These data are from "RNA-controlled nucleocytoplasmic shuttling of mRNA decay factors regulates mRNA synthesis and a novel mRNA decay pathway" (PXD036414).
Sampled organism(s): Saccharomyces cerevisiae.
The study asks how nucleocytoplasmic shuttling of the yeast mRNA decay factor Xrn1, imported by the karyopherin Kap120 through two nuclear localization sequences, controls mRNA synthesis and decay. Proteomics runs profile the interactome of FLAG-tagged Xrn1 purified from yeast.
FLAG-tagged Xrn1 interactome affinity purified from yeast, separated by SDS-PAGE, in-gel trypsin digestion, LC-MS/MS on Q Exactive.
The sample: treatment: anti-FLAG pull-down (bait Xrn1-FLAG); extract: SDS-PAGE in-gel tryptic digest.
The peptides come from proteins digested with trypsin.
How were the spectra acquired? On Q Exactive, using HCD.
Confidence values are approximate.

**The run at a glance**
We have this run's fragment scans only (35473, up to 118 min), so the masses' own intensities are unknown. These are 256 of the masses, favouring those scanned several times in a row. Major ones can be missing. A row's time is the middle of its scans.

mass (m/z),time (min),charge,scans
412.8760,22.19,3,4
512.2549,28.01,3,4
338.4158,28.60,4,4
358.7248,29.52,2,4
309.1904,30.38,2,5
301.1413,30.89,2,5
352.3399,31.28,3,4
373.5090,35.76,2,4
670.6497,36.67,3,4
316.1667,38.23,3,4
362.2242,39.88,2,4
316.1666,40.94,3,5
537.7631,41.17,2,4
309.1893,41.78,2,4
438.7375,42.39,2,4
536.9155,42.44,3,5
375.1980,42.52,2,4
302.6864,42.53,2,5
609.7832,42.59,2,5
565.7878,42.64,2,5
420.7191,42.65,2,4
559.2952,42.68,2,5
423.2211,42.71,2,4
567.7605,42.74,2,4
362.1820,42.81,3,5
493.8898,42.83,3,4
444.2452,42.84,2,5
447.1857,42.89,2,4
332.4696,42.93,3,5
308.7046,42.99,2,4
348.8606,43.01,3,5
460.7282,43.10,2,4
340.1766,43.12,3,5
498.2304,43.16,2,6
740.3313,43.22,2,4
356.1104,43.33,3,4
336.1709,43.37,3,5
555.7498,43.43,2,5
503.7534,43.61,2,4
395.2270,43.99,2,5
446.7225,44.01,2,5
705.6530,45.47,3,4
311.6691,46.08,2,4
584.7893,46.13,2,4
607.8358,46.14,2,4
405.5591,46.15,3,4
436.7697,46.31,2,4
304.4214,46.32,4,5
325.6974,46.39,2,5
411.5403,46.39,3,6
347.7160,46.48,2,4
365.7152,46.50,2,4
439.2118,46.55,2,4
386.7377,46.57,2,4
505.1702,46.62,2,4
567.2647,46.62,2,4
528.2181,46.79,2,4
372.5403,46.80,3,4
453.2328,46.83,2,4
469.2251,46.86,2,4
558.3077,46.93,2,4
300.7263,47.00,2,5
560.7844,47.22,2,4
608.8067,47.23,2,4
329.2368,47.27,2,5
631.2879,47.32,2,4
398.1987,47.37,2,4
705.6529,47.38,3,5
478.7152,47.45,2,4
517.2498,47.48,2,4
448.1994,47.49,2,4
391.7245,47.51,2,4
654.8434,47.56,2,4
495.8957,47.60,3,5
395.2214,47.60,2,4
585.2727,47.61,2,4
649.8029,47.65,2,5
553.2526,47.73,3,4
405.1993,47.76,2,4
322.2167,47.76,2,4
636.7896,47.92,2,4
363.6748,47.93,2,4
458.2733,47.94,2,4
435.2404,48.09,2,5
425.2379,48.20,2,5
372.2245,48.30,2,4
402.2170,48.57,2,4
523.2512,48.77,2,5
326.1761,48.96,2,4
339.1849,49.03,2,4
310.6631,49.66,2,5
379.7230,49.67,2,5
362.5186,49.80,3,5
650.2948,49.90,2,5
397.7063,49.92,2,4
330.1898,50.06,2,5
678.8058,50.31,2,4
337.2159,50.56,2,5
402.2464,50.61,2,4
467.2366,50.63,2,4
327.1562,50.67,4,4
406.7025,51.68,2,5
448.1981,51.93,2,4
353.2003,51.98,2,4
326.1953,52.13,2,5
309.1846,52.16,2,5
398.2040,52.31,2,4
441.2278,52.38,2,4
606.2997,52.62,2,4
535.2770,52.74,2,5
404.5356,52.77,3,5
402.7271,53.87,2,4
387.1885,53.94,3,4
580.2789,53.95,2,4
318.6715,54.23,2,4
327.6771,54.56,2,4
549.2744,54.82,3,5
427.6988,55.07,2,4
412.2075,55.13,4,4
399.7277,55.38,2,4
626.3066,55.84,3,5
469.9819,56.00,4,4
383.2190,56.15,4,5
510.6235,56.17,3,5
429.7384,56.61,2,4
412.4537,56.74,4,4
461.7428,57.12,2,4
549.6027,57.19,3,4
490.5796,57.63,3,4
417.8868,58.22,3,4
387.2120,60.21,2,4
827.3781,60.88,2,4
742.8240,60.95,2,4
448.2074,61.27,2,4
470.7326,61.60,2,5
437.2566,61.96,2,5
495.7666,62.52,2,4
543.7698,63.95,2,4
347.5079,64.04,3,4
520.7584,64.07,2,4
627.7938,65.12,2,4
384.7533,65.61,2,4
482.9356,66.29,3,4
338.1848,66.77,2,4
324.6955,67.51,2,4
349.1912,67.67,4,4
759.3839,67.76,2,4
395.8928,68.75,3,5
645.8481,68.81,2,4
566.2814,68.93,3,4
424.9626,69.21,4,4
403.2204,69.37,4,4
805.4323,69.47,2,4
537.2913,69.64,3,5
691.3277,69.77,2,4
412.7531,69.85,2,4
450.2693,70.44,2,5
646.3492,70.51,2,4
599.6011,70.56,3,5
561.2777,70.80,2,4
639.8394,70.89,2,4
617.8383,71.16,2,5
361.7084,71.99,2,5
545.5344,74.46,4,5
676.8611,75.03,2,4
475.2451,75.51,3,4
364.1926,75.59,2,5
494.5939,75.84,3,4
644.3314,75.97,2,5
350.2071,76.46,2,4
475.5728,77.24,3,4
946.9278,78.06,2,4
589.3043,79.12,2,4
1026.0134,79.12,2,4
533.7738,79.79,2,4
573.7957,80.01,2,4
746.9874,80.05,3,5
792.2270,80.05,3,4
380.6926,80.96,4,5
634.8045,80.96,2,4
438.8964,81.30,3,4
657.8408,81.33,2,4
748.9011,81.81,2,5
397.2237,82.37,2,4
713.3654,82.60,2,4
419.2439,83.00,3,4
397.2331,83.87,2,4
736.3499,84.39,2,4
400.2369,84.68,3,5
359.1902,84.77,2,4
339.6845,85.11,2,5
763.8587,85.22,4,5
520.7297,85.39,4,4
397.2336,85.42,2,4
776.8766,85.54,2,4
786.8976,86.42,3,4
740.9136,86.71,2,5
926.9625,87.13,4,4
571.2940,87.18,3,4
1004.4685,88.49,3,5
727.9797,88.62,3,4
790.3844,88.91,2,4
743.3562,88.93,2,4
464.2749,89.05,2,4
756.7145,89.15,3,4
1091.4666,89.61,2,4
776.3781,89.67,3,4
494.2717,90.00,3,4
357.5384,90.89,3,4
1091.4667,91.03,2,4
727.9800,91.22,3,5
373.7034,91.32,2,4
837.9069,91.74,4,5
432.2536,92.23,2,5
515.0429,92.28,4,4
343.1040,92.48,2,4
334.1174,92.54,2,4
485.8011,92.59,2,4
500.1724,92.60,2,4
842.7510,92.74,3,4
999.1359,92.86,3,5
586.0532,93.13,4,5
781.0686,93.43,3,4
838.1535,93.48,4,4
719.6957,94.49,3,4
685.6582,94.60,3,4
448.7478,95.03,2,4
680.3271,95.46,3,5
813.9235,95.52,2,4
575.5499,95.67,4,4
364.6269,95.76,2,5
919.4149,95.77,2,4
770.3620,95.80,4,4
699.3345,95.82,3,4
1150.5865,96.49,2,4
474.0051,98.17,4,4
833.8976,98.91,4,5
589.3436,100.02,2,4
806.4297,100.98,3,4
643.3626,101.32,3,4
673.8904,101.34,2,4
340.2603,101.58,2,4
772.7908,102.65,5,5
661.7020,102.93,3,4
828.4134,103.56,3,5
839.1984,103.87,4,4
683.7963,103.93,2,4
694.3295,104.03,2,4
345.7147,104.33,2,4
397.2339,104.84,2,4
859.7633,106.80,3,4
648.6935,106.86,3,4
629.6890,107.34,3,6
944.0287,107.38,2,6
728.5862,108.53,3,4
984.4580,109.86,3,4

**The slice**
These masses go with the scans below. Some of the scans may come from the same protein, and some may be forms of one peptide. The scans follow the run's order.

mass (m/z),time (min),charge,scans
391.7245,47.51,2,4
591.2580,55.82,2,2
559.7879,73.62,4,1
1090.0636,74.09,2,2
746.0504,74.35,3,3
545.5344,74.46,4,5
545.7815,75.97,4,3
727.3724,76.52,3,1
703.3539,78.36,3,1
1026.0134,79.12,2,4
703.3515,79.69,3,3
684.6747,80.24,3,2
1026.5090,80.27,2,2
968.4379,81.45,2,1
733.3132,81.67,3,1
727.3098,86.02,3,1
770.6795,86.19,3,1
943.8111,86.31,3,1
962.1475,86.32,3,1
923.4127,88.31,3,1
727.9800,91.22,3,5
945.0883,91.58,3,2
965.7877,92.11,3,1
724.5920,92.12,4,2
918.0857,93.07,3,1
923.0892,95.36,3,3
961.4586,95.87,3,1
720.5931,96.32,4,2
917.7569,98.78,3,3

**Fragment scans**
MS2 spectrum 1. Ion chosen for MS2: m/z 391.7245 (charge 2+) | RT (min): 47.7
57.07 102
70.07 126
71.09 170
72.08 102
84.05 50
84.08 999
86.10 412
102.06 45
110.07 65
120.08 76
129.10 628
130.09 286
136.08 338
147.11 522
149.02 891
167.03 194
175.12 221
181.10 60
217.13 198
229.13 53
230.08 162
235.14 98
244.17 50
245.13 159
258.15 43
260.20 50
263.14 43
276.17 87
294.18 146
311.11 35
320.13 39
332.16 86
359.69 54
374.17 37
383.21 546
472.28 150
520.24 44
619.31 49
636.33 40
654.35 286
Candidate: KGSYSLK
ID confidence: fairly high
Fragment annotation: 84.08: imm. K-NH3, 86.10: imm. L/I, 129.10: y1-H2O, 130.09: y1-NH3, 136.08: imm. Y, 147.11: y1, 260.20: y2, 383.21: precursor-NH3^2+, 619.31: b6-NH3, 636.33: b6, 654.35: y6

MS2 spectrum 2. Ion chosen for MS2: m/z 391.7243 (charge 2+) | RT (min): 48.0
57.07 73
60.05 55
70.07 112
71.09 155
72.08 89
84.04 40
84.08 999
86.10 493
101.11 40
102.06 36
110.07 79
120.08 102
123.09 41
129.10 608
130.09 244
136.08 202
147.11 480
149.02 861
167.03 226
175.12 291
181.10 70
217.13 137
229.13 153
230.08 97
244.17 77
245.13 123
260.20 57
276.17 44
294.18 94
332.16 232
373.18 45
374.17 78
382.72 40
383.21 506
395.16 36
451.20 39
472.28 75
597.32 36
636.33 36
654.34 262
The same precursor as scan 1 and at about the same time. Shared peaks include scan 1's b6, y1, y2 and y6.
Candidate: KGSYSLK
ID confidence: fairly high
Fragment annotation: 60.05: imm. S, 84.08: imm. K-NH3, 86.10: imm. L/I, 101.11: a1, 129.10: y1-H2O, 130.09: y1-NH3, 136.08: imm. Y, 147.11: y1, 260.20: y2, 382.72: precursor-H2O^2+, 383.21: precursor-NH3^2+, 395.16: GSYS internal, 597.32: y5, 636.33: b6, 654.34: y6

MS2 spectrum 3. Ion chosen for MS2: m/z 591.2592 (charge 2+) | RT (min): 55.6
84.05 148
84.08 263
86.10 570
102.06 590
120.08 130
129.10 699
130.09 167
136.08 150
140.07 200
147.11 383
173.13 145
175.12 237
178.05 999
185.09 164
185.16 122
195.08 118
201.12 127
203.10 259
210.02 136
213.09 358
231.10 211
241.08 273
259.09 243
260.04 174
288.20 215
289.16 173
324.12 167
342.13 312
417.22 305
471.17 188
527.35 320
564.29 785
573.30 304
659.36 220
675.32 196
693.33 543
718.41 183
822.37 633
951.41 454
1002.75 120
Candidate: ETEEEFQNR
ID confidence: high
Fragment annotation: 84.05: imm. E-H2O, 102.06: a1, 120.08: imm. F, 175.12: y1, 203.10: a2, 213.09: b2-H2O, 231.10: b2, 241.08: EE-H2O internal, 259.09: EE internal, 289.16: y2, 342.13: b3-H2O, 417.22: y3, 471.17: b4-H2O, 564.29: y4, 675.32: y5-H2O, 693.33: y5, 822.37: y6, 951.41: y7

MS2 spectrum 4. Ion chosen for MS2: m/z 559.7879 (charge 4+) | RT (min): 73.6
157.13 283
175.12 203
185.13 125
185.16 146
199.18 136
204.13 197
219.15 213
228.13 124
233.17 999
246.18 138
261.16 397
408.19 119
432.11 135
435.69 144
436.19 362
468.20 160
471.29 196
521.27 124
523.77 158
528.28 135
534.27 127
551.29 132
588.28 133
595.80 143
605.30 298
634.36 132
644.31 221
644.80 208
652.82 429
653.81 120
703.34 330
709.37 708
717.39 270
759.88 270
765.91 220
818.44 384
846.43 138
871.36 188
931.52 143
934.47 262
Candidate: unidentified

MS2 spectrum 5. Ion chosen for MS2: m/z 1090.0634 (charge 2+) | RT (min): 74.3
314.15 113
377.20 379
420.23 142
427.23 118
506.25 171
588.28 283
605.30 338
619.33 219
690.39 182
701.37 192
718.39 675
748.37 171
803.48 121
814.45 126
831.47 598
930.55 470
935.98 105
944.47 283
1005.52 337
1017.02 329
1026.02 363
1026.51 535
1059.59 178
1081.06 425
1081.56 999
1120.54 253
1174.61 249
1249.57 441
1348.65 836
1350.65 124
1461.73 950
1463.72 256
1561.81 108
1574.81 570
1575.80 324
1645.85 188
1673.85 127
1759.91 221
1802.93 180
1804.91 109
Candidate: KYQNAIIVEDKEELETEK
ID confidence: high
Fragment annotation: 314.15: QNA internal, 377.20: y3, 420.23: b3, 427.23: QNAI internal, 506.25: y4, 588.28: b5-NH3, 605.30: b5, 619.33: y5, 690.39: a6, 701.37: b6-NH3, 718.39: b6, 748.37: y6, 814.45: b7-NH3, 831.47: b7, 930.55: b8, 935.98: y16-NH3^2+, 944.47: y16^2+, 1005.52: y8, 1017.02: b17^2+, 1026.02: y17^2+, 1026.51: y17^2+ M+1, 1059.59: b9, 1081.06: precursor-H2O^2+, 1081.56: precursor-NH3^2+, 1120.54: y9, 1174.61: b10, 1249.57: y10, 1348.65: y11, 1461.73: y12, 1574.81: y13, 1645.85: y14, 1673.85: b14, 1759.91: y15, 1802.93: b15

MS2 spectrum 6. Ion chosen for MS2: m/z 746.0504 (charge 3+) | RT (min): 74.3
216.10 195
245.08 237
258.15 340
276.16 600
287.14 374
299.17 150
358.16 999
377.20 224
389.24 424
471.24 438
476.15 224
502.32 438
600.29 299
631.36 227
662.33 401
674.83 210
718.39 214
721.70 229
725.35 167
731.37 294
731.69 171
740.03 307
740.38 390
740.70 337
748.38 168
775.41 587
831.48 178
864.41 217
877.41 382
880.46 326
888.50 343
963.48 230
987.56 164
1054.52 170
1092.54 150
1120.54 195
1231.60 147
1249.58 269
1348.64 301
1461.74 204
Candidate: [Carbamidomethyl]-KYQNAIIVEDKEELETEK
ID confidence: low
Not ruled out: K[Carbamidomethyl]YQNAIIVEDKEELETEK (very low)
The fragments leave the site open.
Fragment annotation for the leading candidate: 245.08: ED internal, 258.15: y2-H2O, 276.16: y2, 299.17: NAI internal, 377.20: y3, 662.33: b5, 674.83: y11^2+, 731.37: y12^2+, 740.38: precursor-NH3^3+, 748.38: y6, 775.41: b6, 877.41: y7, 880.46: y15^2+, 888.50: b7, 987.56: b8, 1120.54: y9, 1249.58: y10, 1348.64: y11, 1461.74: y12

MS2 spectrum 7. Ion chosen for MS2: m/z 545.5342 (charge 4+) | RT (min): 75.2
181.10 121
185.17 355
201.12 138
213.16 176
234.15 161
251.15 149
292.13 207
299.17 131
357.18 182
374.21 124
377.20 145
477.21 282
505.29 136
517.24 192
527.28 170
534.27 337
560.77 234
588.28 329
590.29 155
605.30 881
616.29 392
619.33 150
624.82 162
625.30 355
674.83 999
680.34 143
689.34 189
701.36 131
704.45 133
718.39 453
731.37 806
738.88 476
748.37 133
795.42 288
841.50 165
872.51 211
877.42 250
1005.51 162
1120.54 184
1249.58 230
Same neutral mass as scan 5, at another charge. Recurring here: that scan's b5, b6, y3, y5, y6, y8, y9 and y10.
Candidate: KYQNAIIVEDKEELETEK
ID confidence: high
Fragment annotation: 185.17: IV-CO internal, 213.16: IV internal, 292.13: YQ internal, 299.17: NAI internal, 377.20: y3, 477.21: YQNA internal, 517.24: b4-NH3, 534.27: b4, 560.77: y9^2+, 588.28: b5-NH3, 605.30: b5, 616.29: y10-H2O^2+, 619.33: y5, 625.30: y10^2+, 674.83: y11^2+, 701.36: b6-NH3, 718.39: b6, 731.37: y12^2+, 748.37: y6, 877.42: y7, 1005.51: y8, 1120.54: y9, 1249.58: y10

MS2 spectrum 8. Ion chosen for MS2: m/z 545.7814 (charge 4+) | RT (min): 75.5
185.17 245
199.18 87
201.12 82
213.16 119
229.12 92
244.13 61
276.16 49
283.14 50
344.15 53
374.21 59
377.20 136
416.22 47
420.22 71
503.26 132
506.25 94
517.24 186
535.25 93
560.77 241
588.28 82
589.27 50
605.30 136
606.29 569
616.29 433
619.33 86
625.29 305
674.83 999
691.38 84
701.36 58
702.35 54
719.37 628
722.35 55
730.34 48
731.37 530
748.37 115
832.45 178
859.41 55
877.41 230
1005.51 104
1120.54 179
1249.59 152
Relative to scan 5, this peptide measures about 0.98 Da heavier. Shared peaks include that scan's b3, y3, y4, y5, y6, y8, y9 and y10. Moved by the same mass: that scan's b5 to 606.29, b6 to 719.37, b7 to 832.45.
Candidate: KYQN[Deamidated]AIIVEDKEELETEK
ID confidence: fairly high
Fragment annotation: 185.17: IV-CO internal, 201.12: VE-CO internal, 213.16: IV internal, 229.12: VE internal, 244.13: DK internal, 276.16: y2, 344.15: VED internal, 377.20: y3, 420.22: b3, 503.26: y8^2+, 506.25: y4, 517.24: b4-H2O, 535.25: b4, 560.77: y9^2+, 588.28: b5-H2O, 589.27: b5-NH3, 606.29: b5, 616.29: y10-H2O^2+, 619.33: y5, 625.29: y10^2+, 674.83: y11^2+, 691.38: a6, 701.36: b6-H2O, 702.35: b6-NH3, 719.37: b6, 731.37: y12^2+, 748.37: y6, 832.45: b7, 859.41: y7-H2O, 877.41: y7, 1005.51: y8, 1120.54: y9, 1249.59: y10

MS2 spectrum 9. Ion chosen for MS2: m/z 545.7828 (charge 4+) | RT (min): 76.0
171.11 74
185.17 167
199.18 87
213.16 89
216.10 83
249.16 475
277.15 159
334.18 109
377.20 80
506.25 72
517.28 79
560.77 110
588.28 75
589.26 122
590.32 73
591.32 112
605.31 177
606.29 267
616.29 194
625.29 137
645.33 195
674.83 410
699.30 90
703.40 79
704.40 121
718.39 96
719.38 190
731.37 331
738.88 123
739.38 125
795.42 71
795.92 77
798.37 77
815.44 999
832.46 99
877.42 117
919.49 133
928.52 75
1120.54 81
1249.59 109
Same precursor as scan 8 and at about the same time. Shared peaks include that scan's y4, y7, y9, y9^2+, y10, y10^2+, y11^2+ and y12^2+.
Candidate: KYQN[Deamidated]AIIVEDKEELETEK
ID confidence: low
Not ruled out: KYQ[Deamidated]NAIIVEDKEELETEK (very low)
The fragments leave the site open.
Fragment annotation for the leading candidate: 185.17: IV-CO internal, 213.16: IV internal, 377.20: y3, 506.25: y4, 560.77: y9^2+, 588.28: b5-H2O, 589.26: b5-NH3, 606.29: b5, 616.29: y10-H2O^2+, 625.29: y10^2+, 674.83: y11^2+, 719.38: b6, 731.37: y12^2+, 815.44: b7-NH3, 832.46: b7, 877.42: y7, 1120.54: y9, 1249.59: y10

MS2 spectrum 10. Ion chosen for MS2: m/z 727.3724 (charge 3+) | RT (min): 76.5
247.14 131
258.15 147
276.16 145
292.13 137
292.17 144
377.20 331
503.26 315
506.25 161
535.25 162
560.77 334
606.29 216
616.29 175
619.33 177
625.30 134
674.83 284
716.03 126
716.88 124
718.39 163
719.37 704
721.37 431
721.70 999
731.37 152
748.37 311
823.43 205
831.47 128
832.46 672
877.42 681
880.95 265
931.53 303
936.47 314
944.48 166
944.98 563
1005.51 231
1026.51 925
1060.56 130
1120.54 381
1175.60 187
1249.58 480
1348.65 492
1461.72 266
Same neutral mass as scan 8, at another charge. The peaks in common include scan 8's y8, y8^2+, y9, y9^2+, y10, y10^2+, y11^2+ and y12^2+.
Candidate: KYQN[Deamidated]AIIVEDKEELETEK
ID confidence: fairly high
Fragment annotation: 258.15: y2-H2O, 276.16: y2, 292.13: YQ internal, 292.17: b2, 377.20: y3, 503.26: y8^2+, 506.25: y4, 535.25: b4, 560.77: y9^2+, 606.29: b5, 616.29: y10-H2O^2+, 619.33: y5, 625.30: y10^2+, 674.83: y11^2+, 716.88: b12^2+, 719.37: b6, 721.37: precursor-H2O^3+, 721.70: precursor-NH3^3+, 731.37: y12^2+, 748.37: y6, 823.43: y14^2+, 832.46: b7, 877.42: y7, 880.95: y15^2+, 931.53: b8, 936.47: y16-NH3^2+, 944.48: b16-NH3^2+, 944.98: y16^2+, 1005.51: y8, 1026.51: y17^2+, 1060.56: b9, 1120.54: y9, 1175.60: b10, 1249.58: y10, 1348.65: y11, 1461.72: y12

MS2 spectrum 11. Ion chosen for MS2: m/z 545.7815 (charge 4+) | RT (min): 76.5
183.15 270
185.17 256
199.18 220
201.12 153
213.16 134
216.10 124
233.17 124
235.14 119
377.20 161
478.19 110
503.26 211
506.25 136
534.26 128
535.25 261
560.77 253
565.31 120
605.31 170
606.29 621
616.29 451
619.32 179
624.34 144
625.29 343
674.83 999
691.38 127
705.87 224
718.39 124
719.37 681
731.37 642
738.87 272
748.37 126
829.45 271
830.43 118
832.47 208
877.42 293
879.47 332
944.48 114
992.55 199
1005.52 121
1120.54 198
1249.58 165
The same precursor as scan 8. The peaks in common include that scan's y8, y8^2+, y9, y9^2+, y10, y10^2+, y11^2+ and y12^2+.
Candidate: KYQN[Deamidated]AIIVEDKEELETEK
ID confidence: medium
Not ruled out: KYQ[Deamidated]NAIIVEDKEELETEK (very low)
The fragments leave the site open.
Fragment annotation for the leading candidate: 185.17: IV-CO internal, 213.16: IV internal, 377.20: y3, 478.19: YQN[Deamidated]A internal, 503.26: y8^2+, 506.25: y4, 535.25: b4, 560.77: y9^2+, 606.29: b5, 616.29: y10-H2O^2+, 625.29: y10^2+, 674.83: y11^2+, 691.38: a6, 719.37: b6, 731.37: y12^2+, 748.37: y6, 877.42: y7, 1005.52: y8, 1120.54: y9, 1249.58: y10

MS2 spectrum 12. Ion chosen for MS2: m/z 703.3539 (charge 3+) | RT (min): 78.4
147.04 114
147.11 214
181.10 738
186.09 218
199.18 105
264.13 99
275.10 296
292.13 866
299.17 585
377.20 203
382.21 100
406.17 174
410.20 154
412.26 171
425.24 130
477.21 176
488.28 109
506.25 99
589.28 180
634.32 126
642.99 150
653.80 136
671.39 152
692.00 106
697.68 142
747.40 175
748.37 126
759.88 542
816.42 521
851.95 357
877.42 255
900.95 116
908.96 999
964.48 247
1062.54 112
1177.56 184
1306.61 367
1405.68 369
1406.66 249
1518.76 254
Against scan 7, the neutral mass is about 71.07 Da lighter. Recurring here: that scan's y3, y6 and y7.
Candidate: YQNAIIVEDK[Carbamidomethyl]EELETEK
ID confidence: medium
Not ruled out: YQNAIIVED[Carbamidomethyl]KEELETEK (very low)
The fragments leave the site open.
Fragment annotation for the leading candidate: 147.11: y1, 186.09: NA internal, 264.13: a2, 275.10: b2-NH3, 292.13: b2, 299.17: NAI internal, 377.20: y3, 406.17: b3, 412.26: NAII internal, 477.21: b4, 506.25: y4, 589.28: y9^2+, 653.80: y10^2+, 697.68: precursor-NH3^3+, 748.37: y6, 759.88: y12^2+, 816.42: y13^2+, 851.95: y14^2+, 877.42: y7, 908.96: y15^2+, 964.48: y16-NH3^2+, 1062.54: y8, 1177.56: y9, 1306.61: y10, 1405.68: y11, 1518.76: y12

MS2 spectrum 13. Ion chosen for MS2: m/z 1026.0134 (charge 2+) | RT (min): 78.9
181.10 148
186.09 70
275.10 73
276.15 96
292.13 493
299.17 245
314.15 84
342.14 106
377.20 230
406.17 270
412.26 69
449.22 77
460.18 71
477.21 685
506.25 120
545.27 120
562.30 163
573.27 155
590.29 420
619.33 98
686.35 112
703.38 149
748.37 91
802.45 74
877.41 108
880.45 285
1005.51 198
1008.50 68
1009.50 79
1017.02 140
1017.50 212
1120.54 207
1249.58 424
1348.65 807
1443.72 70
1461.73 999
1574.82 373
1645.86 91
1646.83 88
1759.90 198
Compared with scan 7, the neutral mass is about 128.10 Da lighter. Shared peaks include scan 7's y3, y5, y6, y7, y8, y9 and y10. Shifted by that mass: that scan's b4 to 406.17 (b3 here), b5 to 477.21 (b4 here), b6 to 590.29 (b5 here).
Candidate: YQNAIIVEDKEELETEK
ID confidence: high
Fragment annotation: 186.09: NA internal, 275.10: b2-NH3, 276.15: y2, 292.13: b2, 299.17: NAI internal, 314.15: QNA internal, 377.20: y3, 406.17: b3, 412.26: NAII internal, 449.22: a4, 460.18: b4-NH3, 477.21: b4, 506.25: y4, 562.30: a5, 573.27: b5-NH3, 590.29: b5, 619.33: y5, 686.35: b6-NH3, 703.38: b6, 748.37: y6, 802.45: b7, 877.41: y7, 880.45: y15^2+, 1005.51: y8, 1017.02: precursor-H2O^2+, 1017.50: precursor-NH3^2+, 1120.54: y9, 1249.58: y10, 1348.65: y11, 1443.72: y12-H2O, 1461.73: y12, 1574.82: y13, 1645.86: y14, 1759.90: y15

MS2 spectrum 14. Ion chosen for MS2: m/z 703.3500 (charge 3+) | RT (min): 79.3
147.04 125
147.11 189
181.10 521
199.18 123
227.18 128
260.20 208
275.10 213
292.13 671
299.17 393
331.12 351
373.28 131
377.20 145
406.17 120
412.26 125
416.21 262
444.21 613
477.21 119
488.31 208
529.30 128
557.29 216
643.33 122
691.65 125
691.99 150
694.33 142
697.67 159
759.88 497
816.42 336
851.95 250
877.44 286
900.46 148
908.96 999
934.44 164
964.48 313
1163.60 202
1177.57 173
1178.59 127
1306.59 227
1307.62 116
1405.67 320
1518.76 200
Candidate: YQNAIIVEDKEELE[Carbamidomethyl]TEK
ID confidence: very low
Not ruled out: YQNAIIVEDKEE[Carbamidomethyl]LETEK (very low); YQNAIIVEDKE[Carbamidomethyl]ELETEK (very low)
The fragments leave the site open.
Fragment annotation for the leading candidate: 147.11: y1, 199.18: II-CO internal, 227.18: II internal, 275.10: b2-NH3, 292.13: b2, 299.17: NAI internal, 377.20: y3, 406.17: b3, 412.26: NAII internal, 477.21: b4, 643.33: b11-H2O^2+, 694.33: y11-H2O^2+, 759.88: y12^2+, 816.42: y13^2+, 851.95: y14^2+, 900.46: y15-NH3^2+, 908.96: y15^2+, 934.44: y7, 964.48: y16-NH3^2+, 1177.57: y9, 1306.59: y10, 1405.67: y11, 1518.76: y12

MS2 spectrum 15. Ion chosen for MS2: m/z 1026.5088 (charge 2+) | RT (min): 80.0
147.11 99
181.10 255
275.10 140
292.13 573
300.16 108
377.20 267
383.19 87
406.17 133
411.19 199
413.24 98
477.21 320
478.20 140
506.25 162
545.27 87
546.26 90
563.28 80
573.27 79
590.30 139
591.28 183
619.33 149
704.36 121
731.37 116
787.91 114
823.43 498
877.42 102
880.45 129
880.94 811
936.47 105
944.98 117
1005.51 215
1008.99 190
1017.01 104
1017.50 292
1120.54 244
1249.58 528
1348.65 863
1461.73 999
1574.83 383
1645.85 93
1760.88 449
Relative to scan 13, this peptide measures about 0.99 Da heavier. The peaks in common include scan 13's y7, y8, y9, y10, y11, y12, y13 and y14. Shifted by that mass, divided by the ion's charge: scan 13's b4 to 478.20, b5 to 591.28, b6 to 704.36, y15 to 1760.88, y15^2+ to 880.94.
Candidate: YQN[Deamidated]AIIVEDKEELETEK
ID confidence: fairly high
Fragment annotation: 147.11: y1, 275.10: b2-NH3, 292.13: b2, 300.16: N[Deamidated]AI internal, 377.20: y3, 413.24: N[Deamidated]AII internal, 478.20: b4, 506.25: y4, 563.28: a5, 573.27: b5-H2O, 591.28: b5, 619.33: y5, 704.36: b6, 731.37: y12^2+, 787.91: y13^2+, 823.43: y14^2+, 877.42: y7, 880.94: y15^2+, 936.47: y16-NH3^2+, 944.98: y16^2+, 1005.51: y8, 1017.50: precursor-H2O^2+, 1120.54: y9, 1249.58: y10, 1348.65: y11, 1461.73: y12, 1574.83: y13, 1645.85: y14, 1760.88: y15

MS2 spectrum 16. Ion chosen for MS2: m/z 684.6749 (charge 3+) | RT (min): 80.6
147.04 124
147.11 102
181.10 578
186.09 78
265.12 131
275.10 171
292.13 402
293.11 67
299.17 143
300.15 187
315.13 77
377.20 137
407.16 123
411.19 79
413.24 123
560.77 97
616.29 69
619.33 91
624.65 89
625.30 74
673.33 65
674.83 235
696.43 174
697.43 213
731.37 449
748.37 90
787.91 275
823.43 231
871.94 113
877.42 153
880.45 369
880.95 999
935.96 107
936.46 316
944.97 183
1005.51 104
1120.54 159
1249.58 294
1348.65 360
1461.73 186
Same neutral mass as scan 15, in a different charge state. Recurring here: that scan's y10, y11, y12, y12^2+, y13^2+, y14^2+, y15^2+ and y16^2+.
Candidate: YQN[Deamidated]AIIVEDKEELETEK
ID confidence: high
Fragment annotation: 147.11: y1, 275.10: b2-NH3, 292.13: b2, 300.15: N[Deamidated]AI internal, 315.13: QN[Deamidated]A internal, 377.20: y3, 407.16: b3, 413.24: N[Deamidated]AII internal, 560.77: y9^2+, 616.29: y10-H2O^2+, 619.33: y5, 625.30: y10^2+, 674.83: y11^2+, 731.37: y12^2+, 748.37: y6, 787.91: y13^2+, 823.43: y14^2+, 871.94: y15-H2O^2+, 877.42: y7, 880.95: y15^2+, 935.96: y16-H2O^2+, 936.46: y16-NH3^2+, 944.97: y16^2+, 1005.51: y8, 1120.54: y9, 1249.58: y10, 1348.65: y11, 1461.73: y12

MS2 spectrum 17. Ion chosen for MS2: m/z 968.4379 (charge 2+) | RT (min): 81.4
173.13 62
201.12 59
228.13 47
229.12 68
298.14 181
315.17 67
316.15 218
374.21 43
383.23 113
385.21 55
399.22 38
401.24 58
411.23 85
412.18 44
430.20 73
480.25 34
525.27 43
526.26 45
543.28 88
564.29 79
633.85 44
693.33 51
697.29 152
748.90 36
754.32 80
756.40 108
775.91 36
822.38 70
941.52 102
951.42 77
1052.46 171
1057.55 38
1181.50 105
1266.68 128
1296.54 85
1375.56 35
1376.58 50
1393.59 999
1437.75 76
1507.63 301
Compared with scan 3, this peptide measures about 754.36 Da heavier. The peaks in common include scan 3's y4, y5, y6 and y7.
Candidate: LDSINPDETEEEFQNR
ID confidence: high
Fragment annotation: 201.12: a2, 228.13: IN internal, 229.12: b2, 298.14: b3-H2O, 315.17: SIN internal, 316.15: b3, 411.23: b4-H2O, 430.20: DSIN internal, 525.27: b5-H2O, 526.26: b5-NH3, 543.28: b5, 564.29: y4, 693.33: y5, 697.29: y11^2+, 754.32: y12^2+, 822.38: y6, 951.42: y7, 1052.46: y8, 1181.50: y9, 1296.54: y10, 1393.59: y11, 1507.63: y12

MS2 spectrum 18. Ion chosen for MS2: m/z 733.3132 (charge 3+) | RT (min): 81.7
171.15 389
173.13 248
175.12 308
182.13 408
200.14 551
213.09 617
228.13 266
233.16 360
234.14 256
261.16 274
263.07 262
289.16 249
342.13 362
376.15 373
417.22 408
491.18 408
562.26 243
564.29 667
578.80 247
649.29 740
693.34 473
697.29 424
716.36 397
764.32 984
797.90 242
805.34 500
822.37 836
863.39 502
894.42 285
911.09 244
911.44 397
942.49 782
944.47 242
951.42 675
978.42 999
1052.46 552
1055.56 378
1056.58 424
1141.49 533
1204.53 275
Relative to scan 17, this peptide measures about 262.06 Da heavier. Shared peaks include scan 17's y4, y5, y6, y7, y8 and y11^2+. Moved by the same mass: that scan's b2 to 491.18 (b4 here), b5 to 805.34 (b7 here).
Candidate: M[Oxidation]DLDSINPDETEEEFQNR
ID confidence: high
Fragment annotation: 175.12: y1, 263.07: b2, 289.16: y2, 342.13: PDE internal, 376.15: b3, 417.22: y3, 491.18: b4, 564.29: y4, 693.34: y5, 697.29: y11^2+, 805.34: b7, 822.37: y6, 951.42: y7, 1052.46: y8

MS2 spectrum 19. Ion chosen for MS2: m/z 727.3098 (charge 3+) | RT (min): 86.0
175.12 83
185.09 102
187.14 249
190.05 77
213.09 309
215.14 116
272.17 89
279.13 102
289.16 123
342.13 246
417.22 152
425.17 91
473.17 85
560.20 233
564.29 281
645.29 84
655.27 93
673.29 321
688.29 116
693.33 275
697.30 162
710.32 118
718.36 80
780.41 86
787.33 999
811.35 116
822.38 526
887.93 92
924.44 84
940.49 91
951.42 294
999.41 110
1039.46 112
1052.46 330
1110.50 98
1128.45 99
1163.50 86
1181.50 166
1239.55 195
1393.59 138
Candidate: M[Oxidation]DLD[Dehydrated]SINPDETEEEFQNR
ID confidence: low
Not ruled out: M[Oxidation]D[Dehydrated]LDSINPDETEEEFQNR (low); M[Oxidation]DLDS[Dehydrated]INPDETEEEFQNR (very low)
The fragments leave the site open.
Fragment annotation for the leading candidate: 175.12: y1, 185.09: PD-CO internal, 213.09: PD internal, 289.16: y2, 342.13: PDE internal, 417.22: y3, 473.17: b4, 560.20: b5, 564.29: y4, 645.29: a6, 655.27: b6-H2O, 673.29: b6, 688.29: y11-H2O^2+, 693.33: y5, 697.30: y11^2+, 787.33: b7, 822.38: y6, 951.42: y7, 999.41: b9, 1052.46: y8, 1128.45: b10, 1163.50: y9-H2O, 1181.50: y9, 1393.59: y11

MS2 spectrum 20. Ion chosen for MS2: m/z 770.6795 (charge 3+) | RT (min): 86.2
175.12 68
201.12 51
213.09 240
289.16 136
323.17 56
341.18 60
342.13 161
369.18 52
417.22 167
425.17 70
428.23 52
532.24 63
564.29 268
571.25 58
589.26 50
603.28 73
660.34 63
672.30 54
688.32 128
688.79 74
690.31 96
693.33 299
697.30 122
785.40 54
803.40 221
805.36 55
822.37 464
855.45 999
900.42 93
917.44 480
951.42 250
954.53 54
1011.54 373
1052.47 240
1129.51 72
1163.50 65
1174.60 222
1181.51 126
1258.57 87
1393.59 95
Relative to scan 17, the neutral mass is about 374.16 Da heavier. The peaks in common include that scan's y4, y5, y6, y7, y8, y9, y11 and y11^2+. Moved by the same mass: that scan's b2 to 603.28 (b5 here), b3 to 690.31 (b6 here), b5 to 917.44 (b8 here).
Candidate: KMDLDSINPDETEEEFQNR
ID confidence: high
Fragment annotation: 175.12: y1, 201.12: SI internal, 213.09: PD internal, 289.16: y2, 342.13: PDE internal, 417.22: y3, 564.29: y4, 603.28: b5, 672.30: b6-H2O, 690.31: b6, 693.33: y5, 697.30: y11^2+, 803.40: b7, 822.37: y6, 900.42: b8-NH3, 917.44: b8, 951.42: y7, 1052.47: y8, 1129.51: b10, 1163.50: y9-H2O, 1181.51: y9, 1258.57: b11, 1393.59: y11

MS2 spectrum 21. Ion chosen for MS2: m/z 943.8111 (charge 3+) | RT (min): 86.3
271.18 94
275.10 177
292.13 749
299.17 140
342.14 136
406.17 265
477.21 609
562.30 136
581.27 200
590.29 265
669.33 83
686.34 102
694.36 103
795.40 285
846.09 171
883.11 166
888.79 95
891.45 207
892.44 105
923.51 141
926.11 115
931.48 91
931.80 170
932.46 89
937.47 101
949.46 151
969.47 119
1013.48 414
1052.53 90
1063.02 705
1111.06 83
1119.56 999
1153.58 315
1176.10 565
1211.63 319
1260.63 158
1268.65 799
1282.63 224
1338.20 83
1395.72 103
Candidate: YQNAIIVEDKEELETEKTIYNER isolated at M+2
ID confidence: high
Fragment annotation: 275.10: b2-NH3, 292.13: b2, 299.17: NAI internal, 406.17: b3, 477.21: b4, 562.30: a5, 581.27: y4, 590.29: b5, 686.34: b6-NH3, 694.36: y5, 795.40: y6, 846.09: y21^3+, 888.79: y22^3+, 891.45: y14^2+, 923.51: y7, 931.48: b8, 937.47: precursor-NH3^3+, 1013.48: y16^2+, 1052.53: y8, 1063.02: y17^2+, 1111.06: y18-NH3^2+, 1119.56: y18^2+, 1153.58: y9, 1176.10: y19^2+, 1211.63: y20^2+, 1268.65: y21^2+, 1282.63: y10, 1395.72: y11

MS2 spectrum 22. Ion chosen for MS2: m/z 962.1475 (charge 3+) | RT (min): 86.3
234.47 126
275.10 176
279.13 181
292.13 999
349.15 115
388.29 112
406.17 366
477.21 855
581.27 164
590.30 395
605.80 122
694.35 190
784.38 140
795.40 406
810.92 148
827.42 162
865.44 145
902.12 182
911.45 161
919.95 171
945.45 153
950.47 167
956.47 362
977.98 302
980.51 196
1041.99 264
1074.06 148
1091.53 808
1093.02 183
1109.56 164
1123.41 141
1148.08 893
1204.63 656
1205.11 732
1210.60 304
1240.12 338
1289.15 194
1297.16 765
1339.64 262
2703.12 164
Against scan 13, the neutral mass is about 833.41 Da heavier. Recurring here: scan 13's b2, b3, b4 and b5. Moved by the same mass, divided by the ion's charge: that scan's y2 to 1109.56 (y8 here), y3 to 1210.60 (y9 here), y4 to 1339.64 (y10 here), y15^2+ to 1297.16 (y21^2+ here).
Candidate: YQNAIIVEDKEELETEK[Carbamidomethyl]TIYNER
ID confidence: fairly high
Fragment annotation: 275.10: b2-NH3, 292.13: b2, 406.17: b3, 477.21: b4, 581.27: y4, 590.30: b5, 605.80: y9^2+, 694.35: y5, 795.40: y6, 911.45: y14-NH3^2+, 919.95: y14^2+, 956.47: precursor-NH3^3+, 980.51: y7, 1041.99: y16^2+, 1091.53: y17^2+, 1109.56: y8, 1148.08: y18^2+, 1204.63: y19^2+, 1210.60: y9, 1240.12: y20^2+, 1297.16: y21^2+, 1339.64: y10

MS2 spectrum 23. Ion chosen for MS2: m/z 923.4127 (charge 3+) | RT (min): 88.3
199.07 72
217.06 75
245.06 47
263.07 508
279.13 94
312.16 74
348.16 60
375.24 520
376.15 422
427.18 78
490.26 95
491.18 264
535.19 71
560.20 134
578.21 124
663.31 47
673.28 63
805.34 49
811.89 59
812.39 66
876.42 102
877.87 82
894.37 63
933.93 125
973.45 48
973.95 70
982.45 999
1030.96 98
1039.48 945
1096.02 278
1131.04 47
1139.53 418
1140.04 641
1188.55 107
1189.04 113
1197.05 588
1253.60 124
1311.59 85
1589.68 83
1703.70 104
Compared with scan 18, the neutral mass is about 570.30 Da heavier. Shared peaks include scan 18's b2, b3, b4 and b7. Moved by the same mass, divided by the ion's charge: that scan's y11^2+ to 982.45 (y16^2+ here).
Candidate: M[Oxidation]DLDSINPDETEEEFQNRVN[Deamidated]SIR
ID confidence: fairly high
Fragment annotation: 199.07: b2-CH4SO, 245.06: b2-H2O, 263.07: b2, 312.16: b3-CH4SO, 348.16: a3, 375.24: y3, 376.15: b3, 427.18: b4-CH4SO, 490.26: y4, 491.18: b4, 560.20: b5-H2O, 578.21: b5, 673.28: b6-H2O, 805.34: b7, 811.89: y13^2+, 812.39: y13^2+ M+1, 876.42: y14^2+, 933.93: y15^2+, 973.45: y16-H2O^2+, 973.95: y16-NH3^2+, 982.45: y16^2+, 1030.96: y17-NH3^2+, 1039.48: y17^2+, 1096.02: y18^2+, 1139.53: y19^2+, 1140.04: y19^2+ M+1, 1197.05: y20^2+, 1253.60: y21^2+

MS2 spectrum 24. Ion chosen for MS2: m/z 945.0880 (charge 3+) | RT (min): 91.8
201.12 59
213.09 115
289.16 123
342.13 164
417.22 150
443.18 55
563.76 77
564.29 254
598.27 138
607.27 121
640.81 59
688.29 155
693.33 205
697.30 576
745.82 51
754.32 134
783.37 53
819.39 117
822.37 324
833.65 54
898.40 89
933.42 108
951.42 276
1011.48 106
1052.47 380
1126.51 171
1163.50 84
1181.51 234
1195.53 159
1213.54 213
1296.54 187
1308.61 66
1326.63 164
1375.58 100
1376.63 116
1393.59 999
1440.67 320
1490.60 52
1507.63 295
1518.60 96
Relative to scan 18, the neutral mass is about 635.32 Da heavier. Shared peaks include scan 18's y2, y3, y4, y5, y6, y7, y8 and y11^2+. Shifted by that mass: that scan's b2 to 898.40 (b8 here), b3 to 1011.48 (b9 here), b4 to 1126.51 (b10 here), b7 to 1440.67 (b13 here).
Candidate: GSYSLKM[Oxidation]DLDSINPDETEEEFQNR
ID confidence: high
Fragment annotation: 201.12: SL internal, 213.09: PD internal, 289.16: y2, 342.13: PDE internal, 417.22: y3, 443.18: PDET internal, 563.76: b10^2+, 564.29: y4, 598.27: b11-H2O^2+, 607.27: b11^2+, 688.29: y11-H2O^2+, 693.33: y5, 697.30: y11^2+, 754.32: y12^2+, 783.37: b7, 822.37: y6, 898.40: b8, 951.42: y7, 1011.48: b9, 1052.47: y8, 1126.51: b10, 1181.51: y9, 1195.53: b11-H2O, 1213.54: b11, 1296.54: y10, 1308.61: b12-H2O, 1326.63: b12, 1375.58: y11-H2O, 1393.59: y11, 1440.67: b13, 1490.60: y12-NH3, 1507.63: y12

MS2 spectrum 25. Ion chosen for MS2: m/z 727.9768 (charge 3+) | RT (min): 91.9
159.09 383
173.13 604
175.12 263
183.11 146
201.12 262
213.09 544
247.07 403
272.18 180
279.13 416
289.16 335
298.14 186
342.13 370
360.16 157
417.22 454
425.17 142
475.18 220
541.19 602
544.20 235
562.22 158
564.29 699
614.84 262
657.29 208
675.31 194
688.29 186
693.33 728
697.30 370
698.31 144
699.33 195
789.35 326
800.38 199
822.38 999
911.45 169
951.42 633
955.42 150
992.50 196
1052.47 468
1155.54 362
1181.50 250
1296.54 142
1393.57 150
Against scan 18, the neutral mass is about 16.01 Da lighter. Recurring here: scan 18's y2, y3, y4, y5, y6, y7, y8 and y11^2+. Moved by the same mass: scan 18's b4 to 475.18.
Candidate: MDLDSINPDETEEEFQNR
ID confidence: fairly high
Fragment annotation: 173.13: SI-CO internal, 175.12: y1, 183.11: SI-H2O internal, 201.12: SI internal, 213.09: PD internal, 247.07: b2, 289.16: y2, 342.13: PDE internal, 360.16: b3, 417.22: y3, 475.18: b4, 544.20: b5-H2O, 562.22: b5, 564.29: y4, 657.29: b6-H2O, 675.31: b6, 688.29: y11-H2O^2+, 693.33: y5, 697.30: y11^2+, 789.35: b7, 822.38: y6, 951.42: y7, 1052.47: y8, 1181.50: y9, 1296.54: y10

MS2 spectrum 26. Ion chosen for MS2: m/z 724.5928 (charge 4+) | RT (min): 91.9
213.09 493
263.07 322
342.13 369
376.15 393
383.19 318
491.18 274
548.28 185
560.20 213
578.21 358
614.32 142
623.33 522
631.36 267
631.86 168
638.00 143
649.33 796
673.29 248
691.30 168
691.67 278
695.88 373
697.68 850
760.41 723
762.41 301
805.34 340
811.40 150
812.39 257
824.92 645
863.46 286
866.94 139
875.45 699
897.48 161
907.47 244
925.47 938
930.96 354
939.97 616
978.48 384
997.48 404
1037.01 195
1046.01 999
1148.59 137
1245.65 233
Against scan 18, the neutral mass is about 697.42 Da heavier. Shared peaks include that scan's b2, b3, b4 and b7. Moved by the same mass, divided by the ion's charge: that scan's y11^2+ to 1046.01 (y17^2+ here).
Candidate: M[Oxidation]DLDSINPDETEEEFQNRVNSIRK
ID confidence: high
Fragment annotation: 213.09: PD internal, 263.07: b2, 342.13: PDE internal, 376.15: b3, 491.18: b4, 560.20: b5-H2O, 578.21: b5, 631.36: y10^2+, 673.29: b6-H2O, 691.30: b6, 695.88: y11^2+, 697.68: y17^3+, 760.41: y12^2+, 805.34: b7, 824.92: y13^2+, 866.94: y14-NH3^2+, 875.45: y14^2+, 930.96: y15-H2O^2+, 939.97: y15^2+, 997.48: y16^2+, 1037.01: y17-H2O^2+, 1046.01: y17^2+

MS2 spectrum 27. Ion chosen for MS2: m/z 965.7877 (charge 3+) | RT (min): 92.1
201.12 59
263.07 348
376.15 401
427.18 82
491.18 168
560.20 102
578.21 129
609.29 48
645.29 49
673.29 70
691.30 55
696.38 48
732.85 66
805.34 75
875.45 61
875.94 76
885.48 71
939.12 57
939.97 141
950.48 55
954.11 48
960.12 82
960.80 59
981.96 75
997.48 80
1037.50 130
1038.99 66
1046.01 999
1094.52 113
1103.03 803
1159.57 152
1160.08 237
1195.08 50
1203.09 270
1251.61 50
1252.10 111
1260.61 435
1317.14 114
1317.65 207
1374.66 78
The same neutral mass as scan 26, in a different charge state and at about the same time. Recurring here: that scan's b4, b5, b6, b7, y14^2+, y15^2+, y16^2+ and y17^2+.
Candidate: M[Oxidation]DLDSINPDETEEEFQNRVNSIRK
ID confidence: fairly high
Fragment annotation: 201.12: SI internal, 263.07: b2, 376.15: b3, 427.18: b4-CH4SO, 491.18: b4, 560.20: b5-H2O, 578.21: b5, 673.29: b6-H2O, 691.30: b6, 805.34: b7, 875.45: y14^2+, 875.94: y14^2+ M+1, 939.97: y15^2+, 960.12: precursor-NH3^3+, 997.48: y16^2+, 1037.50: y17-NH3^2+, 1046.01: y17^2+, 1094.52: y18-NH3^2+, 1103.03: y18^2+, 1159.57: y19^2+, 1160.08: y19^2+ M+1, 1203.09: y20^2+, 1251.61: y21-H2O^2+, 1252.10: y21-NH3^2+, 1260.61: y21^2+, 1317.14: y22^2+, 1317.65: y22^2+ M+1, 1374.66: y23^2+

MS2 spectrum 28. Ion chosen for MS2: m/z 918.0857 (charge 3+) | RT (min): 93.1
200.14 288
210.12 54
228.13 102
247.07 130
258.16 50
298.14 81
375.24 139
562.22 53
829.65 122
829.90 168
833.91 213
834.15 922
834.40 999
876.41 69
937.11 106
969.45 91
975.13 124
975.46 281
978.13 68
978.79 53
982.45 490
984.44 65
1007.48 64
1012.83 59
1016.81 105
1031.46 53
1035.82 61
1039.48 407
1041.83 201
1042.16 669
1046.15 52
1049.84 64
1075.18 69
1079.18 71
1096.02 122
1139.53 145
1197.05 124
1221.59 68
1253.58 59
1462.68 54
Candidate: MDLDSINPDETEEEFQNRVN[Deamidated]SIR
ID confidence: low
Not ruled out: MDLDSINPDETEEEFQN[Deamidated]RVNSIR (very low); MDLDSINPDETEEEFQ[Deamidated]NRVNSIR (very low)
The fragments leave the site open.
Fragment annotation for the leading candidate: 247.07: b2, 375.24: y3, 562.22: b5, 876.41: y14^2+, 982.45: y16^2+, 1039.48: y17^2+, 1096.02: y18^2+, 1139.53: y19^2+, 1197.05: y20^2+, 1253.58: y21^2+

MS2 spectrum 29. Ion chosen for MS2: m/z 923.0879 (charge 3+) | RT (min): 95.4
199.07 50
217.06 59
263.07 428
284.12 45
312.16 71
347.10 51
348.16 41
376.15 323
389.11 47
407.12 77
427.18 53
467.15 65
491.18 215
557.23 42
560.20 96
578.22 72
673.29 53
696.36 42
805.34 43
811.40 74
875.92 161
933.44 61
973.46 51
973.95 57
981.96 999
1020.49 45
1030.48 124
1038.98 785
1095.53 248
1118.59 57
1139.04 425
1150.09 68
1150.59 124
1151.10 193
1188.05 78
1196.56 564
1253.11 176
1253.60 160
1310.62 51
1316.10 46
Compared with scan 23, the neutral mass is about 0.97 Da lighter. Recurring here: that scan's b2, b3, b4, b5 and b7. Moved by the same mass, divided by the ion's charge: scan 23's y13^2+ to 811.40, y14^2+ to 875.92, y15^2+ to 933.44, y16^2+ to 981.96, y17^2+ to 1038.98.
Candidate: M[Oxidation]DLDSINPDETEEEFQNRVNSIR
ID confidence: high
Fragment annotation: 199.07: b2-CH4SO, 263.07: b2, 312.16: b3-CH4SO, 348.16: a3, 376.15: b3, 427.18: b4-CH4SO, 491.18: b4, 560.20: b5-H2O, 578.22: b5, 673.29: b6-H2O, 696.36: y11^2+, 805.34: b7, 811.40: y13^2+, 875.92: y14^2+, 933.44: y15^2+, 981.96: y16^2+, 1030.48: y17-NH3^2+, 1038.98: y17^2+, 1095.53: y18^2+, 1139.04: y19^2+, 1188.05: y20-NH3^2+, 1196.56: y20^2+, 1253.11: y21^2+, 1310.62: y22^2+

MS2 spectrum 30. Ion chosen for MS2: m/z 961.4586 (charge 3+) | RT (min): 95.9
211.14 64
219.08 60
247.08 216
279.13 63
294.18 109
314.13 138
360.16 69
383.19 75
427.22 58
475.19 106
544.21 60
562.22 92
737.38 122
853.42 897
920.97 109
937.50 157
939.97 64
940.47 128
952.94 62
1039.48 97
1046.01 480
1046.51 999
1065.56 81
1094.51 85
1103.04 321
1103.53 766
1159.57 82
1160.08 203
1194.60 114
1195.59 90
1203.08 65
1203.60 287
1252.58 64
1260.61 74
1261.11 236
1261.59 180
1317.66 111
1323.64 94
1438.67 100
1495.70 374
Candidate: MDLDSINPDETEEEFQNRVNSIRK isolated at M+3
ID confidence: medium
Not ruled out: MDLDSIN[Deamidated]PDETEEEFQNRVNSIRK isolated at M+2 (very low); MDLDSINPDETEEEFQN[Deamidated]RVNSIRK isolated at M+2 (very low)
The extra dalton could be deamidation or an isotope peak.
Fragment annotation for the leading candidate: 219.08: a2, 247.08: b2, 360.16: b3, 475.19: b4, 544.21: b5-H2O, 562.22: b5, 939.97: y15^2+, 940.47: y15^2+ M+1, 1046.01: y17^2+, 1046.51: y17^2+ M+1, 1094.51: y18-NH3^2+, 1103.04: y18^2+, 1103.53: y18^2+ M+1, 1159.57: y19^2+, 1160.08: y19^2+ M+1, 1203.08: y20^2+, 1260.61: y21^2+, 1261.11: y21^2+ M+1

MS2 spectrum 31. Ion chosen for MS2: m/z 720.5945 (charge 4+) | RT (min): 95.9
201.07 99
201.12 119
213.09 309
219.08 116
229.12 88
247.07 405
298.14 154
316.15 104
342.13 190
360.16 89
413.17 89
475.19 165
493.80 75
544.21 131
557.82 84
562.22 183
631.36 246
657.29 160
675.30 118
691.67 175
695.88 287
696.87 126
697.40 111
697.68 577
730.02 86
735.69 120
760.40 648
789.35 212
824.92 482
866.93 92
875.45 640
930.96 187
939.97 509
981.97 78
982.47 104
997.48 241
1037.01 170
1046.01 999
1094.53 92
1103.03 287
Against scan 27, the neutral mass is about 15.99 Da lighter. Shared peaks include scan 27's y14^2+, y15^2+, y16^2+, y17^2+ and y18^2+. Shifted by that mass: scan 27's b2 to 247.07, b3 to 360.16, b4 to 475.19, b5 to 562.22, b6 to 675.30.
Candidate: MDLDSINPDETEEEFQNRVNSIRK
ID confidence: high
Fragment annotation: 201.12: SI internal, 213.09: PD internal, 219.08: a2, 229.12: DL internal, 247.07: b2, 298.14: LDS-H2O internal, 316.15: LDS internal, 342.13: PDE internal, 360.16: b3, 475.19: b4, 493.80: y8^2+, 544.21: b5-H2O, 557.82: y9^2+, 562.22: b5, 631.36: y10^2+, 657.29: b6-H2O, 675.30: b6, 695.88: y11^2+, 697.68: y17^3+, 735.69: y18^3+, 760.40: y12^2+, 789.35: b7, 824.92: y13^2+, 866.93: y14-NH3^2+, 875.45: y14^2+, 930.96: y15-H2O^2+, 939.97: y15^2+, 997.48: y16^2+, 1037.01: y17-H2O^2+, 1046.01: y17^2+, 1094.53: y18-NH3^2+, 1103.03: y18^2+

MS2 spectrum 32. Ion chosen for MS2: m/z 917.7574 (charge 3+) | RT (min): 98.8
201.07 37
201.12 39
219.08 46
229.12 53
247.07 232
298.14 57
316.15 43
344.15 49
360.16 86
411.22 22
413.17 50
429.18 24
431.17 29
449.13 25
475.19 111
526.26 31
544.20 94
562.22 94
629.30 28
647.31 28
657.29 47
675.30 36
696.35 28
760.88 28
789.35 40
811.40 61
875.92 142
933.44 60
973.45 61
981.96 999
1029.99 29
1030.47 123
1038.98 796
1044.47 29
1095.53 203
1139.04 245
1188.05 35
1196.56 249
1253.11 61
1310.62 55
Compared with scan 29, the neutral mass is about 15.99 Da lighter. Shared peaks include scan 29's y15^2+, y16^2+, y17^2+, y18^2+, y19^2+, y20^2+, y21^2+ and y22^2+. Shifted by that mass: that scan's b2 to 247.07, b3 to 360.16, b4 to 475.19, b5 to 562.22, b7 to 789.35.
Candidate: MDLDSINPDETEEEFQNRVNSIR
ID confidence: high
Fragment annotation: 201.12: SI internal, 219.08: a2, 229.12: DL internal, 247.07: b2, 298.14: LDS-H2O internal, 316.15: LDS internal, 344.15: DLD internal, 360.16: b3, 431.17: DLDS internal, 475.19: b4, 544.20: b5-H2O, 562.22: b5, 647.31: a6, 657.29: b6-H2O, 675.30: b6, 696.35: y11^2+, 760.88: y12^2+, 789.35: b7, 811.40: y13^2+, 875.92: y14^2+, 933.44: y15^2+, 973.45: y16-NH3^2+, 981.96: y16^2+, 1029.99: y17-H2O^2+, 1030.47: y17-NH3^2+, 1038.98: y17^2+, 1095.53: y18^2+, 1139.04: y19^2+, 1188.05: y20-NH3^2+, 1196.56: y20^2+, 1253.11: y21^2+, 1310.62: y22^2+

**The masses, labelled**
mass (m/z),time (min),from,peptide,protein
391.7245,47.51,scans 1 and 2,KGSYSLK,XRN1 (or a close relative)
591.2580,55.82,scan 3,ETEEEFQNR,XRN1
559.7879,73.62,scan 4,not assigned,-
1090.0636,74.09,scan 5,KYQNAIIVEDKEELETEK,XRN1
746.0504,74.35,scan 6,[Carbamidomethyl]-KYQNAIIVEDKEELETEK (only a guess),"XRN1, if the peptide is right"
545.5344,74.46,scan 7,KYQNAIIVEDKEELETEK,XRN1
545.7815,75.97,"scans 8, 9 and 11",KYQN[Deamidated]AIIVEDKEELETEK,XRN1
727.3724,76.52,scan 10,KYQN[Deamidated]AIIVEDKEELETEK,XRN1
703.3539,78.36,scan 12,YQNAIIVEDK[Carbamidomethyl]EELETEK (site uncertain),XRN1
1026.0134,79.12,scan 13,YQNAIIVEDKEELETEK,XRN1
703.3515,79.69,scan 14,YQNAIIVEDKEELE[Carbamidomethyl]TEK (only a guess),"XRN1, if the peptide is right"
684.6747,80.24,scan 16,YQN[Deamidated]AIIVEDKEELETEK,XRN1
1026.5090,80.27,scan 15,YQN[Deamidated]AIIVEDKEELETEK,XRN1
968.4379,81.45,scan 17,LDSINPDETEEEFQNR,XRN1
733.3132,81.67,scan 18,M[Oxidation]DLDSINPDETEEEFQNR,XRN1
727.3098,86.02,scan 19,M[Oxidation]DLD[Dehydrated]SINPDETEEEFQNR (site uncertain),XRN1
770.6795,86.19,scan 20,KMDLDSINPDETEEEFQNR,XRN1
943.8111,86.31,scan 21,YQNAIIVEDKEELETEKTIYNER isolated at M+2,XRN1
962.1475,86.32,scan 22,YQNAIIVEDKEELETEK[Carbamidomethyl]TIYNER,XRN1
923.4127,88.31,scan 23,M[Oxidation]DLDSINPDETEEEFQNRVN[Deamidated]SIR,XRN1
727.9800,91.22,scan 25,MDLDSINPDETEEEFQNR,XRN1
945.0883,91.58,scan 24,GSYSLKM[Oxidation]DLDSINPDETEEEFQNR,XRN1
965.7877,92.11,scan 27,M[Oxidation]DLDSINPDETEEEFQNRVNSIRK,XRN1
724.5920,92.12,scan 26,M[Oxidation]DLDSINPDETEEEFQNRVNSIRK,XRN1
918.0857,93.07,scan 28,MDLDSINPDETEEEFQNRVN[Deamidated]SIR (site uncertain),XRN1
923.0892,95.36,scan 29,M[Oxidation]DLDSINPDETEEEFQNRVNSIR,XRN1
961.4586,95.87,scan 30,MDLDSINPDETEEEFQNRVNSIRK isolated at M+3 (uncertain),XRN1
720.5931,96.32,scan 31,MDLDSINPDETEEEFQNRVNSIRK,XRN1
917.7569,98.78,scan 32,MDLDSINPDETEEEFQNRVNSIR,XRN1

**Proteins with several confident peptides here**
- Scans 1, 2, 3, 5, 7, 8, 9, 10, 11, 12, 13, 15, 16, 17, 18, 19, 20, 21, 22, 23, 24, 25, 26, 27, 28, 29, 30, 31 and 32: 11 peptides of 5'-3' exoribonuclease 1 (XRN1, P22147). These scans cover residues 450-480 and 484-507 of its 1528 residues. 1 of the peptides could also come from a close relative. Scans 6 and 14 may belong here too.